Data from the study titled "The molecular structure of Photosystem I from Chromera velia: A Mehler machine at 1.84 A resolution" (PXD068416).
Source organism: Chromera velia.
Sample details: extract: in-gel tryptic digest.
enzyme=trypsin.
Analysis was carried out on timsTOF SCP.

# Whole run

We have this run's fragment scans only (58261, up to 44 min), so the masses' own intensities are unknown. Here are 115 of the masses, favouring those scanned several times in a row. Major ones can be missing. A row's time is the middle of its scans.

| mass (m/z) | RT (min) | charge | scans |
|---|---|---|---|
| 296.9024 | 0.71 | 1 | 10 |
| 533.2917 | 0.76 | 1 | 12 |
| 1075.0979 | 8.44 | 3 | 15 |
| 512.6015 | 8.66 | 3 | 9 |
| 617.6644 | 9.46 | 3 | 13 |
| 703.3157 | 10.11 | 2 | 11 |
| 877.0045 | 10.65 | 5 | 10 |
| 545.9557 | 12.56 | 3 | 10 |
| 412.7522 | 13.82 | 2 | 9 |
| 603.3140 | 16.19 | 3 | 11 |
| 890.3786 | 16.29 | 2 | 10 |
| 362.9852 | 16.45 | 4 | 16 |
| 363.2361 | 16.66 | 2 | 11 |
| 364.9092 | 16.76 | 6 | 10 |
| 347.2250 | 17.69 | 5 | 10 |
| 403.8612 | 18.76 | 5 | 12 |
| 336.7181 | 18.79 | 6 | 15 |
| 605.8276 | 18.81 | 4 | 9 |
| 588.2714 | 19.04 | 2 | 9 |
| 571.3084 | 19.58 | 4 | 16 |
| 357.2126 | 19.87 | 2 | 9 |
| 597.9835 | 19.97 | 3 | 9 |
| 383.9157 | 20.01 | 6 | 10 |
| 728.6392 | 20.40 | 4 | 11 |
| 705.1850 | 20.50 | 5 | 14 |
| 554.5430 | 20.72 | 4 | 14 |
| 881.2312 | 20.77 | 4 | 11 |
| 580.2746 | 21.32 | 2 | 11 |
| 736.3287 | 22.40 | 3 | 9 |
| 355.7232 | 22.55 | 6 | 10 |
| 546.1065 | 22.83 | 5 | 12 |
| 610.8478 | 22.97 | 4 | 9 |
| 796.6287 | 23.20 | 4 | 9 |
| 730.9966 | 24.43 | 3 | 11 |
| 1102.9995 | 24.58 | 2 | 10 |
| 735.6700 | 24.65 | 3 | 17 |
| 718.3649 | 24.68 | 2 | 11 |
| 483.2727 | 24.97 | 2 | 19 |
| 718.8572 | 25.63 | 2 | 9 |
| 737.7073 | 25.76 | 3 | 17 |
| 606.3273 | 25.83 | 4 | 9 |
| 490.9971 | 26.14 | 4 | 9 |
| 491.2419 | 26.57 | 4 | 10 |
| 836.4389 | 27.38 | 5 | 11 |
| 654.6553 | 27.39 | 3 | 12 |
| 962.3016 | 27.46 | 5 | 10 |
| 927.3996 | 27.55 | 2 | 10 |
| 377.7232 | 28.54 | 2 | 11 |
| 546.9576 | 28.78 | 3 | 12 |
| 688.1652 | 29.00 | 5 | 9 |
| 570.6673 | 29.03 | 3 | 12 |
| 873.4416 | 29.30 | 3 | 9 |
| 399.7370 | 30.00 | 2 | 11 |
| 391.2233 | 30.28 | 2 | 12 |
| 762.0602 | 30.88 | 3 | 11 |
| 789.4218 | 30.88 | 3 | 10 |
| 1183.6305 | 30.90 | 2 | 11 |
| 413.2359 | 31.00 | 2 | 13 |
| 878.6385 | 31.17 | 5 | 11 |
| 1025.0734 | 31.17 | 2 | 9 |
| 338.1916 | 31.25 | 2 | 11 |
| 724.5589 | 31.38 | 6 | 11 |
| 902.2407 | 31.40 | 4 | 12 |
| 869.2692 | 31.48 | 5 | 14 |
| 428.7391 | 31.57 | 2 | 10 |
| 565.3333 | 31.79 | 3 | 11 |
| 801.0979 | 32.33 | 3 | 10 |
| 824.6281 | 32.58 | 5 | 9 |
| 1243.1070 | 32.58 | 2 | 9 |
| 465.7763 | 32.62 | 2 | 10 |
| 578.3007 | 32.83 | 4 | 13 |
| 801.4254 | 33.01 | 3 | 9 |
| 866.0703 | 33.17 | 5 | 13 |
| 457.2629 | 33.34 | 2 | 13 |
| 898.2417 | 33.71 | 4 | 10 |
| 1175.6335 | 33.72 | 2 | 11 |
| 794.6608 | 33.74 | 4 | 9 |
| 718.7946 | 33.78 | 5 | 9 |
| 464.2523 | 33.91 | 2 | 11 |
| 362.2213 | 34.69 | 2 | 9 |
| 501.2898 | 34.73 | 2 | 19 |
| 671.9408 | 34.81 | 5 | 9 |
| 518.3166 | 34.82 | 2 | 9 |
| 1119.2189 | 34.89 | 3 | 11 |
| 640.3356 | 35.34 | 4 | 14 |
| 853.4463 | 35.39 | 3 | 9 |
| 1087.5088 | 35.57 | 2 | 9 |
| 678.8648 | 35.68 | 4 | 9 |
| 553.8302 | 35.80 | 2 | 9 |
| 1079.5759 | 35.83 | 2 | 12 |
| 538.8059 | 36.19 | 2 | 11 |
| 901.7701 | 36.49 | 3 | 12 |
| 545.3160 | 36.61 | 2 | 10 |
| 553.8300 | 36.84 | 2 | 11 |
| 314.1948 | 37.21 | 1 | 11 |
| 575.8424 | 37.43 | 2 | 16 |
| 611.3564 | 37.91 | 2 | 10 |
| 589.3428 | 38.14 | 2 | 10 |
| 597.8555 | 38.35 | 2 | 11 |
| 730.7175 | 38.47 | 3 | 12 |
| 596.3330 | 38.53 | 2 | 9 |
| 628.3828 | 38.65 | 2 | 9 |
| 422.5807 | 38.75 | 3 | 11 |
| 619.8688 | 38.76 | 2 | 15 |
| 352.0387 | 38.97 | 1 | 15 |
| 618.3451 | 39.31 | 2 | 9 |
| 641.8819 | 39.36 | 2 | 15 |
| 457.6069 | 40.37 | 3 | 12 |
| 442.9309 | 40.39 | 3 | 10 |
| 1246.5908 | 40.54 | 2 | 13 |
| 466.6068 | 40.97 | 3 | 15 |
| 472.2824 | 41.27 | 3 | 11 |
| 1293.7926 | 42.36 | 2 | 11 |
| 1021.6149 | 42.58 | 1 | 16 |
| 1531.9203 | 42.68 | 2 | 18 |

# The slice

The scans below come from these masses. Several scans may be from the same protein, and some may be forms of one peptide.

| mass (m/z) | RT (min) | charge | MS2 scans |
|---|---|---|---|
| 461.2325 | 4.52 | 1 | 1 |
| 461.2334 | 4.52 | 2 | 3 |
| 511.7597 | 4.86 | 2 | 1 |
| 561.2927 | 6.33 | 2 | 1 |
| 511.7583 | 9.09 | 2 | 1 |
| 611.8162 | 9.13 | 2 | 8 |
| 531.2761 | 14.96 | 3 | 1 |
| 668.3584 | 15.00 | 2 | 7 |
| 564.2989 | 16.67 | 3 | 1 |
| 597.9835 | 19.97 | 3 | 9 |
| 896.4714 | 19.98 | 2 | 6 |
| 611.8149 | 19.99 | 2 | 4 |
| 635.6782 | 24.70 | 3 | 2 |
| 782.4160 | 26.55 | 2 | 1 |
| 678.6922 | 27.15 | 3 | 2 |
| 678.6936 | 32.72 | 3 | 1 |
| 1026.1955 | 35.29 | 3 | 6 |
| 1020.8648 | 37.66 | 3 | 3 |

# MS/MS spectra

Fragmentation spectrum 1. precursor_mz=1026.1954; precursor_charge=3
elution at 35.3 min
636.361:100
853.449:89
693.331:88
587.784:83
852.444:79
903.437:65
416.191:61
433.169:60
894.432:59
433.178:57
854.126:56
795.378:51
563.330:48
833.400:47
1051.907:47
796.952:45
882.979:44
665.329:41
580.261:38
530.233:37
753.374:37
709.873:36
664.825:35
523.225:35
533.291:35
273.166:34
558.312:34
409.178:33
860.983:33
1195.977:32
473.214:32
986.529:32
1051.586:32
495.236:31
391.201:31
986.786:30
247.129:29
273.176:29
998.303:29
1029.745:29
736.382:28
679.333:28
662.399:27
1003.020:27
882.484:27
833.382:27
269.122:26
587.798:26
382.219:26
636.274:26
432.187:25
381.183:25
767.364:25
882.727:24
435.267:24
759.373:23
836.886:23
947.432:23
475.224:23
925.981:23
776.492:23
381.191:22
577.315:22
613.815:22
Peptide: LWNRLSQVNDFPSTM[Oxidation]PEGNVIVQIFR (90%)
Explained peaks:
- 435.27: y3
- 563.33: y4
- 613.82: b10++
- 636.36: y11++
- 662.40: y5
- 709.87: y12++
- 852.44: y15++
- 894.43: b15-H2O++
- 903.44: b15++
- 925.98: y16++

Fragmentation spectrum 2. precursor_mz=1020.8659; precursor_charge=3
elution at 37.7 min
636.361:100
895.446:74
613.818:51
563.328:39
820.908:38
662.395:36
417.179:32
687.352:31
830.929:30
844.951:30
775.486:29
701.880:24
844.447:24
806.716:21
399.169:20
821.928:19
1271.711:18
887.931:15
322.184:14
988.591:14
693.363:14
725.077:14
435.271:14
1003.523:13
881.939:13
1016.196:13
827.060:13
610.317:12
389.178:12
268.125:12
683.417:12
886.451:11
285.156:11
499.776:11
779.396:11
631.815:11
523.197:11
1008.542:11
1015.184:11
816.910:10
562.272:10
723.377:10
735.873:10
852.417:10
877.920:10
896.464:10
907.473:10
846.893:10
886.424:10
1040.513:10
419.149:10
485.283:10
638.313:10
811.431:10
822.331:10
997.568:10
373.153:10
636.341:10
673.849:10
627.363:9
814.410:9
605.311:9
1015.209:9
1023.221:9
Relative to scan 1, this peptide measures about 15.99 Da lighter. Recurring here: scan 1's b10++, y3, y4, y5 and y11++. Moved by the same mass, divided by the ion's charge: scan 1's b15++ to 895.45, y12++ to 701.88, y15++ to 844.45.
Peptide: LWNRLSQVNDFPSTMPEGNVIVQIFR (99%)
Explained peaks:
- 322.18: y2
- 417.18: internal PSTM
- 435.27: y3
- 485.28: internal RLSQ
- 563.33: y4
- 605.31: b10-NH3++
- 610.32: internal PEGNVI
- 613.82: b10++
- 627.36: y11-H2O++
- 636.36: y11++
- 662.40: y5
- 687.35: b11++
- 693.36: y12-NH3++
- 701.88: y12++
- 735.87: b12++
- 775.49: y6
- 779.40: b13++
- 820.91: b14-H2O++
- 844.45: y15++
- 844.95: y15++ iso1
- 886.42: b15-H2O++
- 895.45: b15++
- 988.59: y8
- 997.57: b8
- 1015.18: prec-NH3+++
- 1271.71: y11

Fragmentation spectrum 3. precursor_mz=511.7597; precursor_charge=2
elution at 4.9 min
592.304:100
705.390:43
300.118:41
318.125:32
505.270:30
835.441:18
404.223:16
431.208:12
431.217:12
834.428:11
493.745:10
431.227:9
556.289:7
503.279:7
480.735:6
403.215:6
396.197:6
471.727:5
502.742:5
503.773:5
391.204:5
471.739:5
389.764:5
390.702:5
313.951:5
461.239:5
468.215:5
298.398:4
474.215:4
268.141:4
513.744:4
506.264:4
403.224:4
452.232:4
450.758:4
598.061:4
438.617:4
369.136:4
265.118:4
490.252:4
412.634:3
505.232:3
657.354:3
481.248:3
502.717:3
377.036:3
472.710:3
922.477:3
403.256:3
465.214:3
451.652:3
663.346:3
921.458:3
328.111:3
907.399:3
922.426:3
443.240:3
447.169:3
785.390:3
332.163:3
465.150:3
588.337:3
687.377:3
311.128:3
Peptide: TSELSTTQR (99%)
Explained peaks:
- 300.12: b3-H2O
- 318.13: b3
- 403.22: a4
- 404.22: y3
- 431.22: b4
- 452.23: y8-H2O++
- 461.24: y8++
- 505.27: y4
- 592.30: y5
- 687.38: y6-H2O
- 705.39: y6
- 834.43: y7
- 921.46: y8

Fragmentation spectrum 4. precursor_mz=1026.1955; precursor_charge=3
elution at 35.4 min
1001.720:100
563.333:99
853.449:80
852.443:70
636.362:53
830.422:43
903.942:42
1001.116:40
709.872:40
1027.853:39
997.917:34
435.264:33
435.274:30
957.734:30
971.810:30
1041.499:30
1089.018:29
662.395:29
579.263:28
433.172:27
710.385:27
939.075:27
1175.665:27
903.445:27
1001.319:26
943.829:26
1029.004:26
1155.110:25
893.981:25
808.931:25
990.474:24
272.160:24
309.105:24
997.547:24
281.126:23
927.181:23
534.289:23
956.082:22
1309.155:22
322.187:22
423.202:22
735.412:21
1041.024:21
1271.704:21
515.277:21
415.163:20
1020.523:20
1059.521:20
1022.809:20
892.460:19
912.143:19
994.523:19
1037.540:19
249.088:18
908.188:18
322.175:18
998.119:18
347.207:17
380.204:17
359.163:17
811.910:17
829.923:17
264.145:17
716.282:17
The same precursor as scan 1 and at about the same time. The peaks in common include that scan's b15++, y3, y4, y5, y11++, y12++ and y15++.
Peptide: LWNRLSQVNDFPSTM[Oxidation]PEGNVIVQIFR (90%)
Explained peaks:
- 322.19: y2
- 433.17: internal PSTM[Oxidation]
- 435.27: y3
- 563.33: y4
- 636.36: y11++
- 662.40: y5
- 709.87: y12++
- 829.92: b14++
- 852.44: y15++
- 903.45: b15++
- 903.94: b15++ iso1
- 997.55: b8
- 1020.52: prec-NH3+++
- 1271.70: y11

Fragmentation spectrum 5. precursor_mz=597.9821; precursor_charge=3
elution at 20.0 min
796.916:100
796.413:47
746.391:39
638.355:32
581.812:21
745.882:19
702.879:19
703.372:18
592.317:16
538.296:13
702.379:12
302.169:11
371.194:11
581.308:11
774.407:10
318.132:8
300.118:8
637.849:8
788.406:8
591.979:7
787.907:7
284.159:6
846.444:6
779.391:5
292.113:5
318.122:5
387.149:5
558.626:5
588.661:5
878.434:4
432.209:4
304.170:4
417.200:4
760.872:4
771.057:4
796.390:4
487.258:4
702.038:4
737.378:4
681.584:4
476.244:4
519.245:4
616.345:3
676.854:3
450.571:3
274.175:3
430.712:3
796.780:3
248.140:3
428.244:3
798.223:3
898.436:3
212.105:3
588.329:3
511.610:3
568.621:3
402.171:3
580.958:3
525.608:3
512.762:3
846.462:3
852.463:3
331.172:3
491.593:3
Peptide: TVTSELSTTQRLWNR (90%)
Explained peaks:
- 274.18: a3
- 284.16: b3-H2O
- 302.17: b3
- 371.19: b4-H2O
- 417.20: internal VTSE
- 487.26: internal TTQR
- 581.31: y9++
- 588.33: y4
- 591.98: prec-H2O+++
- 592.32: prec-NH3+++
- 637.85: y10++
- 702.38: y11++
- 702.88: y11++ iso1
- 737.38: y12-NH3++
- 745.88: y12++
- 787.91: y13-NH3++
- 788.41: y13-NH3++ iso1
- 796.41: y13++

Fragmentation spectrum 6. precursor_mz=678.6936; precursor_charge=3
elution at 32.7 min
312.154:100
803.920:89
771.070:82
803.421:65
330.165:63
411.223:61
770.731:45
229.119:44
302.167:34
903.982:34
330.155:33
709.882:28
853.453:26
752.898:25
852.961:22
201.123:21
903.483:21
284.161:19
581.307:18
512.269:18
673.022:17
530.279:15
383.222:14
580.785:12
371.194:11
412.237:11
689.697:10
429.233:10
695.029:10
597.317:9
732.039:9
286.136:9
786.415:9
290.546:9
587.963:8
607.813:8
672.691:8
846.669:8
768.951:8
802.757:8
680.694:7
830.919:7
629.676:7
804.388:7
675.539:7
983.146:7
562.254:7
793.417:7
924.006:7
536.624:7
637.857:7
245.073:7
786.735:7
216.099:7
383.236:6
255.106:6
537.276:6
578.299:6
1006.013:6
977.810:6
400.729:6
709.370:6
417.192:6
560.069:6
Peptide: DITVTSE[Methyl]LSTTQRLWNR (40%)
Explained peaks:
- 201.12: a2
- 229.12: b2
- 302.17: a3
- 312.15: b3-H2O
- 330.17: b3
- 411.22: b4-H2O
- 429.23: b4
- 512.27: b5-H2O
- 530.28: b5
- 581.31: y9++
- 637.86: y10++
- 672.69: prec-H2O+++
- 673.02: prec-NH3+++
- 709.37: y11++
- 752.90: y12++
- 803.42: y13++
- 803.92: y13++ iso1
- 852.96: y14++
- 903.48: y15++
- 903.98: y15++ iso1

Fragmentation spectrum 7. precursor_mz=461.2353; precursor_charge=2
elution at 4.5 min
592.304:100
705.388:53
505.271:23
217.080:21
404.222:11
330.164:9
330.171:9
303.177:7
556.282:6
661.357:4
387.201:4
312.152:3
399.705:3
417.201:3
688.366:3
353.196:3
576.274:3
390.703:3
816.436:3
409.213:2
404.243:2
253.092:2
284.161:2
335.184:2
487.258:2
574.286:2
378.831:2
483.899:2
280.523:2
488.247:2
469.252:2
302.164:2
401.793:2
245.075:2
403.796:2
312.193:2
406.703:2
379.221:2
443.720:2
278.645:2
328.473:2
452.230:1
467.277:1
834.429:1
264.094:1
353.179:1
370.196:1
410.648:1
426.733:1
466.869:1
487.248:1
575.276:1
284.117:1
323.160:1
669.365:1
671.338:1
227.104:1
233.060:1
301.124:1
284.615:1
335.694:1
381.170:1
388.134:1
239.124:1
Relative to scan 3, this peptide measures about 101.05 Da lighter. The peaks in common include that scan's y3, y4, y5, y6 and y7. Shifted by that mass: scan 3's b3 to 217.08 (b2 here), b4 to 330.16 (b3 here).
Peptide: SELSTTQR (99%)
Explained peaks:
- 217.08: b2
- 303.18: y2
- 312.15: b3-H2O
- 330.16: b3
- 353.20: y6++
- 387.20: y3-NH3
- 404.22: y3
- 417.20: b4
- 452.23: prec-H2O++
- 487.26: y4-H2O
- 488.25: y4-NH3
- 505.27: y4
- 574.29: y5-H2O
- 575.28: y5-NH3
- 592.30: y5
- 688.37: y6-NH3
- 705.39: y6
- 834.43: y7

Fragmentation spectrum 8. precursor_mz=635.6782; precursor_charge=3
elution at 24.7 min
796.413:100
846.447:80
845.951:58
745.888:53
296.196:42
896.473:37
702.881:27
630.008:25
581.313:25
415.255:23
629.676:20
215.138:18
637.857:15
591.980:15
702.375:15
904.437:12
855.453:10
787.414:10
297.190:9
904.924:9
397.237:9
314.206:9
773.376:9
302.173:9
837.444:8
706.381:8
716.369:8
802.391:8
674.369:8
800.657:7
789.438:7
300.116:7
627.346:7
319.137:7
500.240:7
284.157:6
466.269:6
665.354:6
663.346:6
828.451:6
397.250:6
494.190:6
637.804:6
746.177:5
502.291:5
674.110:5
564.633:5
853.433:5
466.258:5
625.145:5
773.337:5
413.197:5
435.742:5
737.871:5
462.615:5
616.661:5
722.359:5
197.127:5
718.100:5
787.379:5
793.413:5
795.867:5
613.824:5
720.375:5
Compared with scan 5, this peptide measures about 113.09 Da heavier. Shared peaks include that scan's y9++, y10++, y11++, y12++ and y13++. Moved by the same mass: that scan's b3 to 415.26 (b4 here).
Peptide: ITVTSELSTTQRLWNR (90%)
Explained peaks:
- 197.13: b2-H2O
- 215.14: b2
- 296.20: b3-H2O
- 302.17: internal TVT
- 314.21: b3
- 397.25: b4-H2O
- 415.26: b4
- 502.29: b5
- 581.31: y9++
- 629.68: prec-H2O+++
- 630.01: prec-NH3+++
- 637.86: y10++
- 702.38: y11++
- 745.89: y12++
- 787.41: y13-H2O++
- 796.41: y13++
- 837.44: y14-NH3++
- 845.95: y14++
- 846.45: y14++ iso1
- 855.45: y6-NH3
- 896.47: y15++

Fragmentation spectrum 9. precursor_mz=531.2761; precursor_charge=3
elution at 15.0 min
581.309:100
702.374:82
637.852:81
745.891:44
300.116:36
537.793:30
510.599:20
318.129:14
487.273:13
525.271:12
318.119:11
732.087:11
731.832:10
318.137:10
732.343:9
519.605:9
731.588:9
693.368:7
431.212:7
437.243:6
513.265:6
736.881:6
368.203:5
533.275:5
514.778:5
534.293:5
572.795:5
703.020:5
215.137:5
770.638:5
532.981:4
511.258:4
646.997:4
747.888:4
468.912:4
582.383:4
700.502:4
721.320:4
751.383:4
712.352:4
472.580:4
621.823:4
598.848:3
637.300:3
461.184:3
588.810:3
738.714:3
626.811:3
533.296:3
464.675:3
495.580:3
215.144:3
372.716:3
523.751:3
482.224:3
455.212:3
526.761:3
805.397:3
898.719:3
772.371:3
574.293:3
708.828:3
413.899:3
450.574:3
Compared with scan 5, the neutral mass is about 200.12 Da lighter. Shared peaks include scan 5's y9++, y10++, y11++ and y12++.
Peptide: TSELSTTQRLWNR (99%)
Explained peaks:
- 300.12: b3-H2O
- 318.13: b3
- 372.72: y5++
- 431.21: b4
- 487.27: y7++
- 525.27: prec-H2O+++
- 537.79: y8++
- 572.80: y9-NH3++
- 581.31: y9++
- 637.85: y10++
- 693.37: y11-H2O++
- 702.37: y11++
- 736.88: y12-H2O++
- 745.89: y12++

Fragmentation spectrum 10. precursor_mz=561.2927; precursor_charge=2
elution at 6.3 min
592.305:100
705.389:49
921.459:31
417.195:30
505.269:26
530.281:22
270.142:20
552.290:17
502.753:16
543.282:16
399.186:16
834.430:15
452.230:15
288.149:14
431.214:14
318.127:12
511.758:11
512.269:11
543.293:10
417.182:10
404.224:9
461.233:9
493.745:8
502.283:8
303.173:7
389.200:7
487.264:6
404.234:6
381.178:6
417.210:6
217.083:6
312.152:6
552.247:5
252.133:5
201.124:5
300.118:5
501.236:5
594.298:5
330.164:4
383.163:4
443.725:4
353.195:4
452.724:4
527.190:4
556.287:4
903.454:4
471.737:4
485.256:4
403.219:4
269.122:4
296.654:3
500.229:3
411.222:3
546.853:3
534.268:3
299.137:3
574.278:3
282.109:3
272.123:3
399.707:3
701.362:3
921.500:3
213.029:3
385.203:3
Against scan 3, the neutral mass is about 99.07 Da heavier. Shared peaks include scan 3's y3, y4, y5, y6, y7, y8 and y8++. Moved by the same mass: that scan's b3 to 417.20 (b4 here), b4 to 530.28 (b5 here).
Peptide: VTSELSTTQR (99%)
Explained peaks:
- 201.12: b2
- 217.08: internal SE
- 270.14: b3-H2O
- 296.65: y5++
- 300.12: internal TSE-H2O
- 303.17: y2
- 312.15: internal SEL-H2O
- 318.13: internal TSE
- 330.16: internal SEL
- 353.20: y6++
- 389.20: a4
- 399.19: b4-H2O
- 403.22: internal LSTT
- 404.22: y3
- 417.20: b4
- 431.21: internal TSEL
- 452.23: y8-H2O++
- 452.72: y8-NH3++
- 461.23: y8++
- 487.26: y4-H2O
- 502.28: a5
- 502.75: y9-H2O++
- 505.27: y4
- 511.76: y9++
- 512.27: b5-H2O
- 530.28: b5
- 552.29: prec-H2O++
- 592.31: y5
- 705.39: y6
- 834.43: y7
- 903.45: y8-H2O
- 921.46: y8

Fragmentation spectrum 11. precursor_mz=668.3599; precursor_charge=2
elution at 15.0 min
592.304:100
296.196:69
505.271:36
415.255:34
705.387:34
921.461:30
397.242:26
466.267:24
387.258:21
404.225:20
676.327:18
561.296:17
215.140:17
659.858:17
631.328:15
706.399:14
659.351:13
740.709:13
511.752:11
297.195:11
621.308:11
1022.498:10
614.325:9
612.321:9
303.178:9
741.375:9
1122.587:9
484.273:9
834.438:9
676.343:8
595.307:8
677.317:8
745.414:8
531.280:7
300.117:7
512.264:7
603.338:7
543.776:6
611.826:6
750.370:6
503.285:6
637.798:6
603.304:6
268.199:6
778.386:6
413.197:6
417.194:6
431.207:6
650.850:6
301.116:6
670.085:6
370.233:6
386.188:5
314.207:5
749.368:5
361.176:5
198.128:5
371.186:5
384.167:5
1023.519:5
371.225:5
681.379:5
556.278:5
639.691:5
Against scan 10, the neutral mass is about 214.13 Da heavier. Shared peaks include scan 10's y2, y3, y4, y5, y6, y7, y8 and y9++. Moved by the same mass: scan 10's b2 to 415.26 (b4 here), b4 to 631.33 (b6 here).
Peptide: ITVTSELSTTQR (99%)
Explained peaks:
- 215.14: b2
- 296.20: b3-H2O
- 303.18: y2
- 314.21: b3
- 387.26: a4
- 397.24: b4-H2O
- 404.23: y3
- 415.26: b4
- 484.27: b5-H2O
- 505.27: y4
- 511.75: y9++
- 561.30: y10++
- 592.30: y5
- 603.30: y11-NH3++
- 603.34: a6
- 631.33: b6
- 659.35: prec-H2O++
- 659.86: prec-H2O++ iso1
- 705.39: y6
- 834.44: y7
- 921.46: y8

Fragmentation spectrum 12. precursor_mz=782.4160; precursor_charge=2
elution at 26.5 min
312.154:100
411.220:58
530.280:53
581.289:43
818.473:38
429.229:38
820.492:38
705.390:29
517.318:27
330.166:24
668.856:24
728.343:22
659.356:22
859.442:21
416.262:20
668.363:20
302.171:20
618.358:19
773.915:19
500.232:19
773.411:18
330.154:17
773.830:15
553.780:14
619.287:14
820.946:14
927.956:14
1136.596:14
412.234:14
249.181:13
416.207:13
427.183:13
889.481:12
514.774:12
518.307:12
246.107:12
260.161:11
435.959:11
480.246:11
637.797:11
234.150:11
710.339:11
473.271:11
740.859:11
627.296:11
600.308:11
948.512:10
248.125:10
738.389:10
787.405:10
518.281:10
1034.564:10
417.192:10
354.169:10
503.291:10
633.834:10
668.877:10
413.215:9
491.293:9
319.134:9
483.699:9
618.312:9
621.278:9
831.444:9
Peptide: DITVTSELSTTQRL (99%)
Explained peaks:
- 302.17: a3
- 312.15: b3-H2O
- 330.17: b3
- 411.22: b4-H2O
- 416.26: y3
- 530.28: b5
- 618.36: y5
- 659.36: y12-H2O++
- 668.36: y12++
- 705.39: y6
- 728.34: b7-H2O
- 773.41: prec-H2O++
- 773.92: prec-H2O++ iso1
- 818.47: y7
- 831.44: a8
- 859.44: b8

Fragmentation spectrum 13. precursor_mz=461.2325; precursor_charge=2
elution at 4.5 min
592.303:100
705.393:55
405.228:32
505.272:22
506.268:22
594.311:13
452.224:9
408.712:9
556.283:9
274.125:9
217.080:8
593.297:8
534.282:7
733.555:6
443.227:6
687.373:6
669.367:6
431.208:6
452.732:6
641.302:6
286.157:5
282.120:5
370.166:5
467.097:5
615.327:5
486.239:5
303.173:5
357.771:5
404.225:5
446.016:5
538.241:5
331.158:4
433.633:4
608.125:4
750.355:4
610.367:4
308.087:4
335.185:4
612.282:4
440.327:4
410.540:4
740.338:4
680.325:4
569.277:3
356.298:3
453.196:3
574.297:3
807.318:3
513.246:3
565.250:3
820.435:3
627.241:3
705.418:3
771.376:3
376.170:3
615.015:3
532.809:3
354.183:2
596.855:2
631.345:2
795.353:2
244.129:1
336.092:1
The same precursor as scan 7 and at about the same time. The peaks in common include scan 7's b2, y2, y3, y4, y5 and y6.
Peptide: SELSTTQR (99%)
Explained peaks:
- 217.08: b2
- 303.17: y2
- 331.16: internal TTQ
- 404.23: y3
- 408.71: y7-H2O++
- 452.22: prec-H2O++
- 505.27: y4
- 574.30: y5-H2O
- 592.30: y5
- 687.37: y6-H2O
- 705.39: y6

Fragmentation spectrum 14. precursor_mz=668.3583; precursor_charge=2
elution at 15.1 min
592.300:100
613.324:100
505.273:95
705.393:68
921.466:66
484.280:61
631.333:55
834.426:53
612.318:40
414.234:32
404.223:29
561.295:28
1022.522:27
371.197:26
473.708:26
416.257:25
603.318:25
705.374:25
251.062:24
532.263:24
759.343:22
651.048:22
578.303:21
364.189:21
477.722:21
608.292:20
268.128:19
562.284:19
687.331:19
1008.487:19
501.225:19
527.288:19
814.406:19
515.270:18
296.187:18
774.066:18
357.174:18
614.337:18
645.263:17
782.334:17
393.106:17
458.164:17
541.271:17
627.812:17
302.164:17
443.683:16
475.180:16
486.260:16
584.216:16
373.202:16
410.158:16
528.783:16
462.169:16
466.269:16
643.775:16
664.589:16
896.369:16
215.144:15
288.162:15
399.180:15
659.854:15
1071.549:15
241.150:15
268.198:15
Same precursor as scan 11 and at about the same time. Shared peaks include that scan's b6, y3, y4, y5, y6, y7, y8 and y10++.
Peptide: ITVTSELSTTQR (99%)
Explained peaks:
- 404.22: y3
- 484.28: b5-H2O
- 505.27: y4
- 561.30: y10++
- 592.30: y5
- 613.32: b6-H2O
- 631.33: b6
- 659.85: prec-NH3++
- 705.39: y6
- 834.43: y7
- 921.47: y8
- 1022.52: y9

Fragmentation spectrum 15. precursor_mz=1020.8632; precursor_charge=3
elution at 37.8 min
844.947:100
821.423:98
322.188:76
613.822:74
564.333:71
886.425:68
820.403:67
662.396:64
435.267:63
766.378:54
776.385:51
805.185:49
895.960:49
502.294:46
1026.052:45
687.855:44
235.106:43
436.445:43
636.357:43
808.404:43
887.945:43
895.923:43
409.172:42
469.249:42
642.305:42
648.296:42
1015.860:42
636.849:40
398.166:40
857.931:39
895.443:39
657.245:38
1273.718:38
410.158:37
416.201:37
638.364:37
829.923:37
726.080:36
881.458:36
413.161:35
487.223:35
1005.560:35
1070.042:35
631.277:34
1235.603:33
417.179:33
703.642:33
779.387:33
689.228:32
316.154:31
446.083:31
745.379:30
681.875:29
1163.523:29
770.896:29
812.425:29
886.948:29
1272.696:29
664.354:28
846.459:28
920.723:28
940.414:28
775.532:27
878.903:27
The same precursor as scan 2 and at about the same time. The peaks in common include that scan's b10++, b13++, b15++, y2, y3, y5 and y11++.
Peptide: LWNRLSQVNDFPSTMPEGNVIVQIFR (90%)
Explained peaks:
- 322.19: y2
- 398.17: internal PEGN
- 417.18: internal PSTM
- 435.27: y3
- 613.82: b10++
- 636.36: y11++
- 662.40: y5
- 770.90: b13-NH3++
- 779.39: b13++
- 829.92: b14++
- 881.46: b7-NH3
- 886.43: b15-H2O++
- 895.44: b15++

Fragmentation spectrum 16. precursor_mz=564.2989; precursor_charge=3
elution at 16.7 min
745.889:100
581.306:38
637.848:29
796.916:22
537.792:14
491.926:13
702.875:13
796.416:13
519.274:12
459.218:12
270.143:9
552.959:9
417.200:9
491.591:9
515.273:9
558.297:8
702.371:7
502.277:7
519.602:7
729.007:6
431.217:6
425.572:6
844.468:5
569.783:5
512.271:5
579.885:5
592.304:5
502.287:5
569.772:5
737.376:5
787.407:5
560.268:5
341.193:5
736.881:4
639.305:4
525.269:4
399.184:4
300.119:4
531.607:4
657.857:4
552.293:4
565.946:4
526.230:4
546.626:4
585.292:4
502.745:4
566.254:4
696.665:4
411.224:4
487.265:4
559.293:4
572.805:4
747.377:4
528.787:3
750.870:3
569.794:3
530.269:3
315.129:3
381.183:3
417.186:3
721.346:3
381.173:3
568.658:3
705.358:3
Relative to scan 9, this peptide measures about 99.07 Da heavier. The peaks in common include that scan's y7++, y8++, y9++, y10++, y11++ and y12++. Moved by the same mass: that scan's b3 to 417.20 (b4 here).
Peptide: VTSELSTTQRLWNR (99%)
Explained peaks:
- 270.14: b3-H2O
- 399.18: b4-H2O
- 417.20: b4
- 487.27: y7++
- 512.27: b5-H2O
- 528.79: y8-H2O++
- 537.79: y8++
- 552.29: b10++
- 558.30: prec-H2O+++
- 572.81: y9-NH3++
- 581.31: y9++
- 637.85: y10++
- 702.37: y11++
- 736.88: y12-H2O++
- 737.38: y12-NH3++
- 745.89: y12++
- 787.41: y13-H2O++
- 796.42: y13++
- 796.92: y13++ iso1

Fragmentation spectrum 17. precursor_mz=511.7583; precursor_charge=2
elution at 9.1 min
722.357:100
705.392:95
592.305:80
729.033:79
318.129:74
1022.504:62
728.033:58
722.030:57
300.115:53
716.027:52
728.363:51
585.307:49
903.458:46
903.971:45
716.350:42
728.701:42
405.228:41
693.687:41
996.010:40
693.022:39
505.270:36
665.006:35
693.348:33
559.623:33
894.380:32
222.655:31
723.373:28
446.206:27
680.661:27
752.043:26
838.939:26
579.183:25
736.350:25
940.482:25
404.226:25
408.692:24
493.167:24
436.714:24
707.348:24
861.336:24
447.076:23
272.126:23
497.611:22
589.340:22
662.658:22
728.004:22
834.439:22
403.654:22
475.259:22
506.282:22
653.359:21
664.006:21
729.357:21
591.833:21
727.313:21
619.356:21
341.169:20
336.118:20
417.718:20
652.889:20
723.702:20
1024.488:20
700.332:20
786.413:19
The same precursor as scan 3, but 4 min later. The peaks in common include scan 3's b3, y3, y4, y5, y6 and y7.
Peptide: TSELSTTQR (99%)
Explained peaks:
- 300.12: b3-H2O
- 318.13: b3
- 404.23: y3
- 417.72: y7++
- 505.27: y4
- 592.31: y5
- 705.39: y6
- 834.44: y7
- 903.46: y8-H2O

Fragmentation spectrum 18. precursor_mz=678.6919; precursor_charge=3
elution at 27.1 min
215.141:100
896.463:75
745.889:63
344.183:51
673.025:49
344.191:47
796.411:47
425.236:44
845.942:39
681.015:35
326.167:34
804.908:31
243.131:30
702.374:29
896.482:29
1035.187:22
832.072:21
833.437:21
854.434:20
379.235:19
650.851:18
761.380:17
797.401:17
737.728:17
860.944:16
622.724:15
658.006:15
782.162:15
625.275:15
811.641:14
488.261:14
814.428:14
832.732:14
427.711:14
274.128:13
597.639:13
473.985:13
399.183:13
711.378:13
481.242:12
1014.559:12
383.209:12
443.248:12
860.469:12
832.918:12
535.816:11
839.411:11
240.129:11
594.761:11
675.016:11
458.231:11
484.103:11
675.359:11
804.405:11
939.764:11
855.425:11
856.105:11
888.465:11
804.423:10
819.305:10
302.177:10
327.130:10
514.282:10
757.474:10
Peptide: no peptide assigned

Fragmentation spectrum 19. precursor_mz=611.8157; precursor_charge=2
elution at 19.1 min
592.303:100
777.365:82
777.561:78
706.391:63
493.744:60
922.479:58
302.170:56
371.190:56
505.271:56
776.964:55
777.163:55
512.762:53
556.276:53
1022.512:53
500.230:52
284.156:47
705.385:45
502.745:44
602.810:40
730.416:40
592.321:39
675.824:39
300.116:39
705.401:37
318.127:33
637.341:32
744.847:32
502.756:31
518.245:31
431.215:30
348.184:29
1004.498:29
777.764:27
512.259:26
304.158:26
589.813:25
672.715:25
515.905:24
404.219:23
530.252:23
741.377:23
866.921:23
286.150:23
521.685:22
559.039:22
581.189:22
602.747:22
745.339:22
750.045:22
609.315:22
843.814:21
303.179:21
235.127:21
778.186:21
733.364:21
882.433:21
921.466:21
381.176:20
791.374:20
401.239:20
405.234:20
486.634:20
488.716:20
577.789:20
Relative to scan 10, the neutral mass is about 101.05 Da heavier. Recurring here: scan 10's y2, y3, y4, y5, y6 and y8. Shifted by that mass: that scan's b2 to 302.17 (b3 here), b4 to 518.25 (b5 here).
Peptide: TVTSELSTTQR (99%)
Explained peaks:
- 284.16: b3-H2O
- 286.15: y2-NH3
- 300.12: internal TSE-H2O
- 302.17: b3
- 303.18: y2
- 318.13: internal TSE
- 371.19: b4-H2O
- 404.22: y3
- 431.22: internal TSEL
- 500.23: b5-H2O
- 502.76: y9-H2O++
- 505.27: y4
- 518.25: b5
- 592.30: y5
- 602.81: prec-H2O++
- 705.39: y6
- 921.47: y8
- 1004.50: y9-H2O
- 1022.51: y9

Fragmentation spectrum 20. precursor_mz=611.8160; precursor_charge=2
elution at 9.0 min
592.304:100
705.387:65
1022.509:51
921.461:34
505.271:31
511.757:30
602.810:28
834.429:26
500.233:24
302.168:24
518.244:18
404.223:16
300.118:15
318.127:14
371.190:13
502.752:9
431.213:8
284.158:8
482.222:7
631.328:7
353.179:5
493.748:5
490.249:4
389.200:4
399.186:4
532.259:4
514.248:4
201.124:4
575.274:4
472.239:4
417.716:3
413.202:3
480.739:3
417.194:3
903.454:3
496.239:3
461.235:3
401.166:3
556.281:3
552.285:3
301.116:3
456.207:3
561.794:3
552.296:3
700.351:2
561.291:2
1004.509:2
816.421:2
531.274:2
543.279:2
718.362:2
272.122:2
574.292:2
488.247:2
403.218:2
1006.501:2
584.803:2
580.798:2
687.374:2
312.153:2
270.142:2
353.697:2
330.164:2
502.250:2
The same precursor as scan 19, but 10 min earlier. Shared peaks include that scan's b3, b5, y3, y4, y5, y6, y8 and y9.
Peptide: TVTSELSTTQR (99%)
Explained peaks:
- 201.12: b2
- 284.16: b3-H2O
- 300.12: internal TSE-H2O
- 302.17: b3
- 312.15: internal SEL-H2O
- 318.13: internal TSE
- 330.16: internal SEL
- 371.19: b4-H2O
- 389.20: b4
- 403.22: internal LSTT
- 404.22: y3
- 417.19: internal VTSE
- 417.72: y7++
- 431.21: internal TSEL
- 461.24: y8++
- 488.25: y4-NH3
- 490.25: a5
- 500.23: b5-H2O
- 502.75: y9-H2O++
- 505.27: y4
- 511.76: y9++
- 518.24: b5
- 552.29: y10-H2O++
- 561.29: y10++
- 561.79: y10++ iso1
- 574.29: y5-H2O
- 575.27: y5-NH3
- 592.30: y5
- 602.81: prec-H2O++
- 631.33: b6
- 687.37: y6-H2O
- 700.35: b7-H2O
- 705.39: y6
- 718.36: b7
- 816.42: y7-H2O
- 834.43: y7
- 903.45: y8-H2O
- 921.46: y8
- 1004.51: y9-H2O
- 1022.51: y9

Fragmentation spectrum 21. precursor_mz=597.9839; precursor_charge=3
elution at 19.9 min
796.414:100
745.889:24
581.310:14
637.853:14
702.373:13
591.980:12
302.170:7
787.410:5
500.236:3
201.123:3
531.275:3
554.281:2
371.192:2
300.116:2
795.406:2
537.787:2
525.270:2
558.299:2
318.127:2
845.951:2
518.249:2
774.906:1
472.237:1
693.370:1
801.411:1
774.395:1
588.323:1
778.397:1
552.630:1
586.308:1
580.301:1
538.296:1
The same precursor as scan 5 and at about the same time. The peaks in common include scan 5's b3, y4, y9++, y10++, y11++, y12++ and y13++.
Peptide: TVTSELSTTQRLWNR (99%)
Explained peaks:
- 201.12: b2
- 302.17: b3
- 371.19: b4-H2O
- 500.24: b5-H2O
- 518.25: b5
- 531.28: y13+++
- 581.31: y9++
- 588.32: y4
- 591.98: prec-H2O+++
- 637.85: y10++
- 693.37: y11-H2O++
- 702.37: y11++
- 745.89: y12++
- 787.41: y13-H2O++
- 796.41: y13++
- 845.95: y14++

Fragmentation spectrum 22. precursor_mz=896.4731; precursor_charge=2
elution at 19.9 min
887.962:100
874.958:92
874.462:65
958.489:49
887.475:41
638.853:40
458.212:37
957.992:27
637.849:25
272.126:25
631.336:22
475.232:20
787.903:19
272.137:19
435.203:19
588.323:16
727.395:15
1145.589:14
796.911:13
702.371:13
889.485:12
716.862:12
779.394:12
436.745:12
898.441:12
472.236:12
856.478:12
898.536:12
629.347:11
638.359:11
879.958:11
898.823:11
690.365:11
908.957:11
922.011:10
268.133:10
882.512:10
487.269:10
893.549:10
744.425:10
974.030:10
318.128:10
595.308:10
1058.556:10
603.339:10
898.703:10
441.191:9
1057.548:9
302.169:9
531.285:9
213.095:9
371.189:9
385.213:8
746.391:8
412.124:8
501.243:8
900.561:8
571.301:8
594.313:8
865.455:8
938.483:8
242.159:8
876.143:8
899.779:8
Same neutral mass as scan 21, in a different charge state and at about the same time. Recurring here: that scan's b3, y4, y10++ and y11++.
Peptide: TVTSELSTTQRLWNR (99%)
Explained peaks:
- 272.14: y2-NH3
- 302.17: b3
- 318.13: internal TSE
- 371.19: b4-H2O
- 458.21: y3-NH3
- 487.27: y7++
- 571.30: y4-NH3
- 588.32: y4
- 637.85: y10++
- 702.37: y11++
- 727.40: y5-NH3
- 744.43: y5
- 787.90: y13-NH3++
- 887.96: prec-NH3++
- 1057.55: y8-NH3
- 1058.56: y8-NH3 iso1

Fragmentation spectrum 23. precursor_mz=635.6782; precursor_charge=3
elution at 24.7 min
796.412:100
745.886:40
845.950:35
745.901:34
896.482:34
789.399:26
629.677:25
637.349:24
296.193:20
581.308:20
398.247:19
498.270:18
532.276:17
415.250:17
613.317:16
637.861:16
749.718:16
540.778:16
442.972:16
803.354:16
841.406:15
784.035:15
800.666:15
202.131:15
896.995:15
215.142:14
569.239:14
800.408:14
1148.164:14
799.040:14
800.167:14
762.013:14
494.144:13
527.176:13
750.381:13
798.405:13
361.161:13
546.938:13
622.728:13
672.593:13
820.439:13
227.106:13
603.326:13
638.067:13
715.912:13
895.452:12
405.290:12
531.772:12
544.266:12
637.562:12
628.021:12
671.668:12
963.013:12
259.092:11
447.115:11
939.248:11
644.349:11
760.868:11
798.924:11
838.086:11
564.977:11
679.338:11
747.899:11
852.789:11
Same precursor as scan 8 and at about the same time. Shared peaks include that scan's b2, b4, y9++, y10++, y12++, y13++, y14++ and y15++.
Peptide: ITVTSELSTTQRLWNR (90%)
Explained peaks:
- 215.14: b2
- 296.19: b3-H2O
- 415.25: b4
- 581.31: y9++
- 613.32: b6-H2O
- 629.68: prec-H2O+++
- 637.86: y10++
- 745.89: y12++
- 796.41: y13++
- 800.41: b14-NH3++
- 845.95: y14++
- 896.48: y15++

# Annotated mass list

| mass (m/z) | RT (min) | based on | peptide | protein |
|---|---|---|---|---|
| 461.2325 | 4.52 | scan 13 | SELSTTQR | psaB |
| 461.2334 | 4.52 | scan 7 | SELSTTQR | psaB |
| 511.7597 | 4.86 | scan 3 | TSELSTTQR | psaB |
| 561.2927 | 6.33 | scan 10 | VTSELSTTQR | psaB |
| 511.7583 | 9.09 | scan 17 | TSELSTTQR | psaB |
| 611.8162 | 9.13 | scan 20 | TVTSELSTTQR | psaB |
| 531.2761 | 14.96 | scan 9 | TSELSTTQRLWNR | psaB |
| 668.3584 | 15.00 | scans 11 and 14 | ITVTSELSTTQR | psaB |
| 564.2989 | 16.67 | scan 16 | VTSELSTTQRLWNR | psaB |
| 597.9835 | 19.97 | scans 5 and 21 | TVTSELSTTQRLWNR | psaB |
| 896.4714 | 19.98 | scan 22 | TVTSELSTTQRLWNR | psaB |
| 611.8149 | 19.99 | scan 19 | TVTSELSTTQR | psaB |
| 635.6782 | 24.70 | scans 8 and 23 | ITVTSELSTTQRLWNR | psaB |
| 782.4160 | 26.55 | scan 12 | DITVTSELSTTQRL | psaB |
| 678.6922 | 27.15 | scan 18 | no label | - |
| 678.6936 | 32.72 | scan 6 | DITVTSE[Methyl]LSTTQRLWNR (only a guess) | psaB, if the peptide is right |
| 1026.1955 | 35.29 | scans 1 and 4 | LWNRLSQVNDFPSTM[Oxidation]PEGNVIVQIFR | psaB |
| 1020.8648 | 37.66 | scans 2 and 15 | LWNRLSQVNDFPSTMPEGNVIVQIFR | psaB |

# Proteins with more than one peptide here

- Scans 1, 2, 3, 4, 5, 7, 8, 9, 10, 11, 12, 13, 14, 15, 16, 17, 19, 20, 21, 22 and 23: 11 peptides of photosystem I (psaB, D9IXI4, Chromera velia). These scans cover residues 322-360 of its 1139 residues. Scan 6 may belong here too.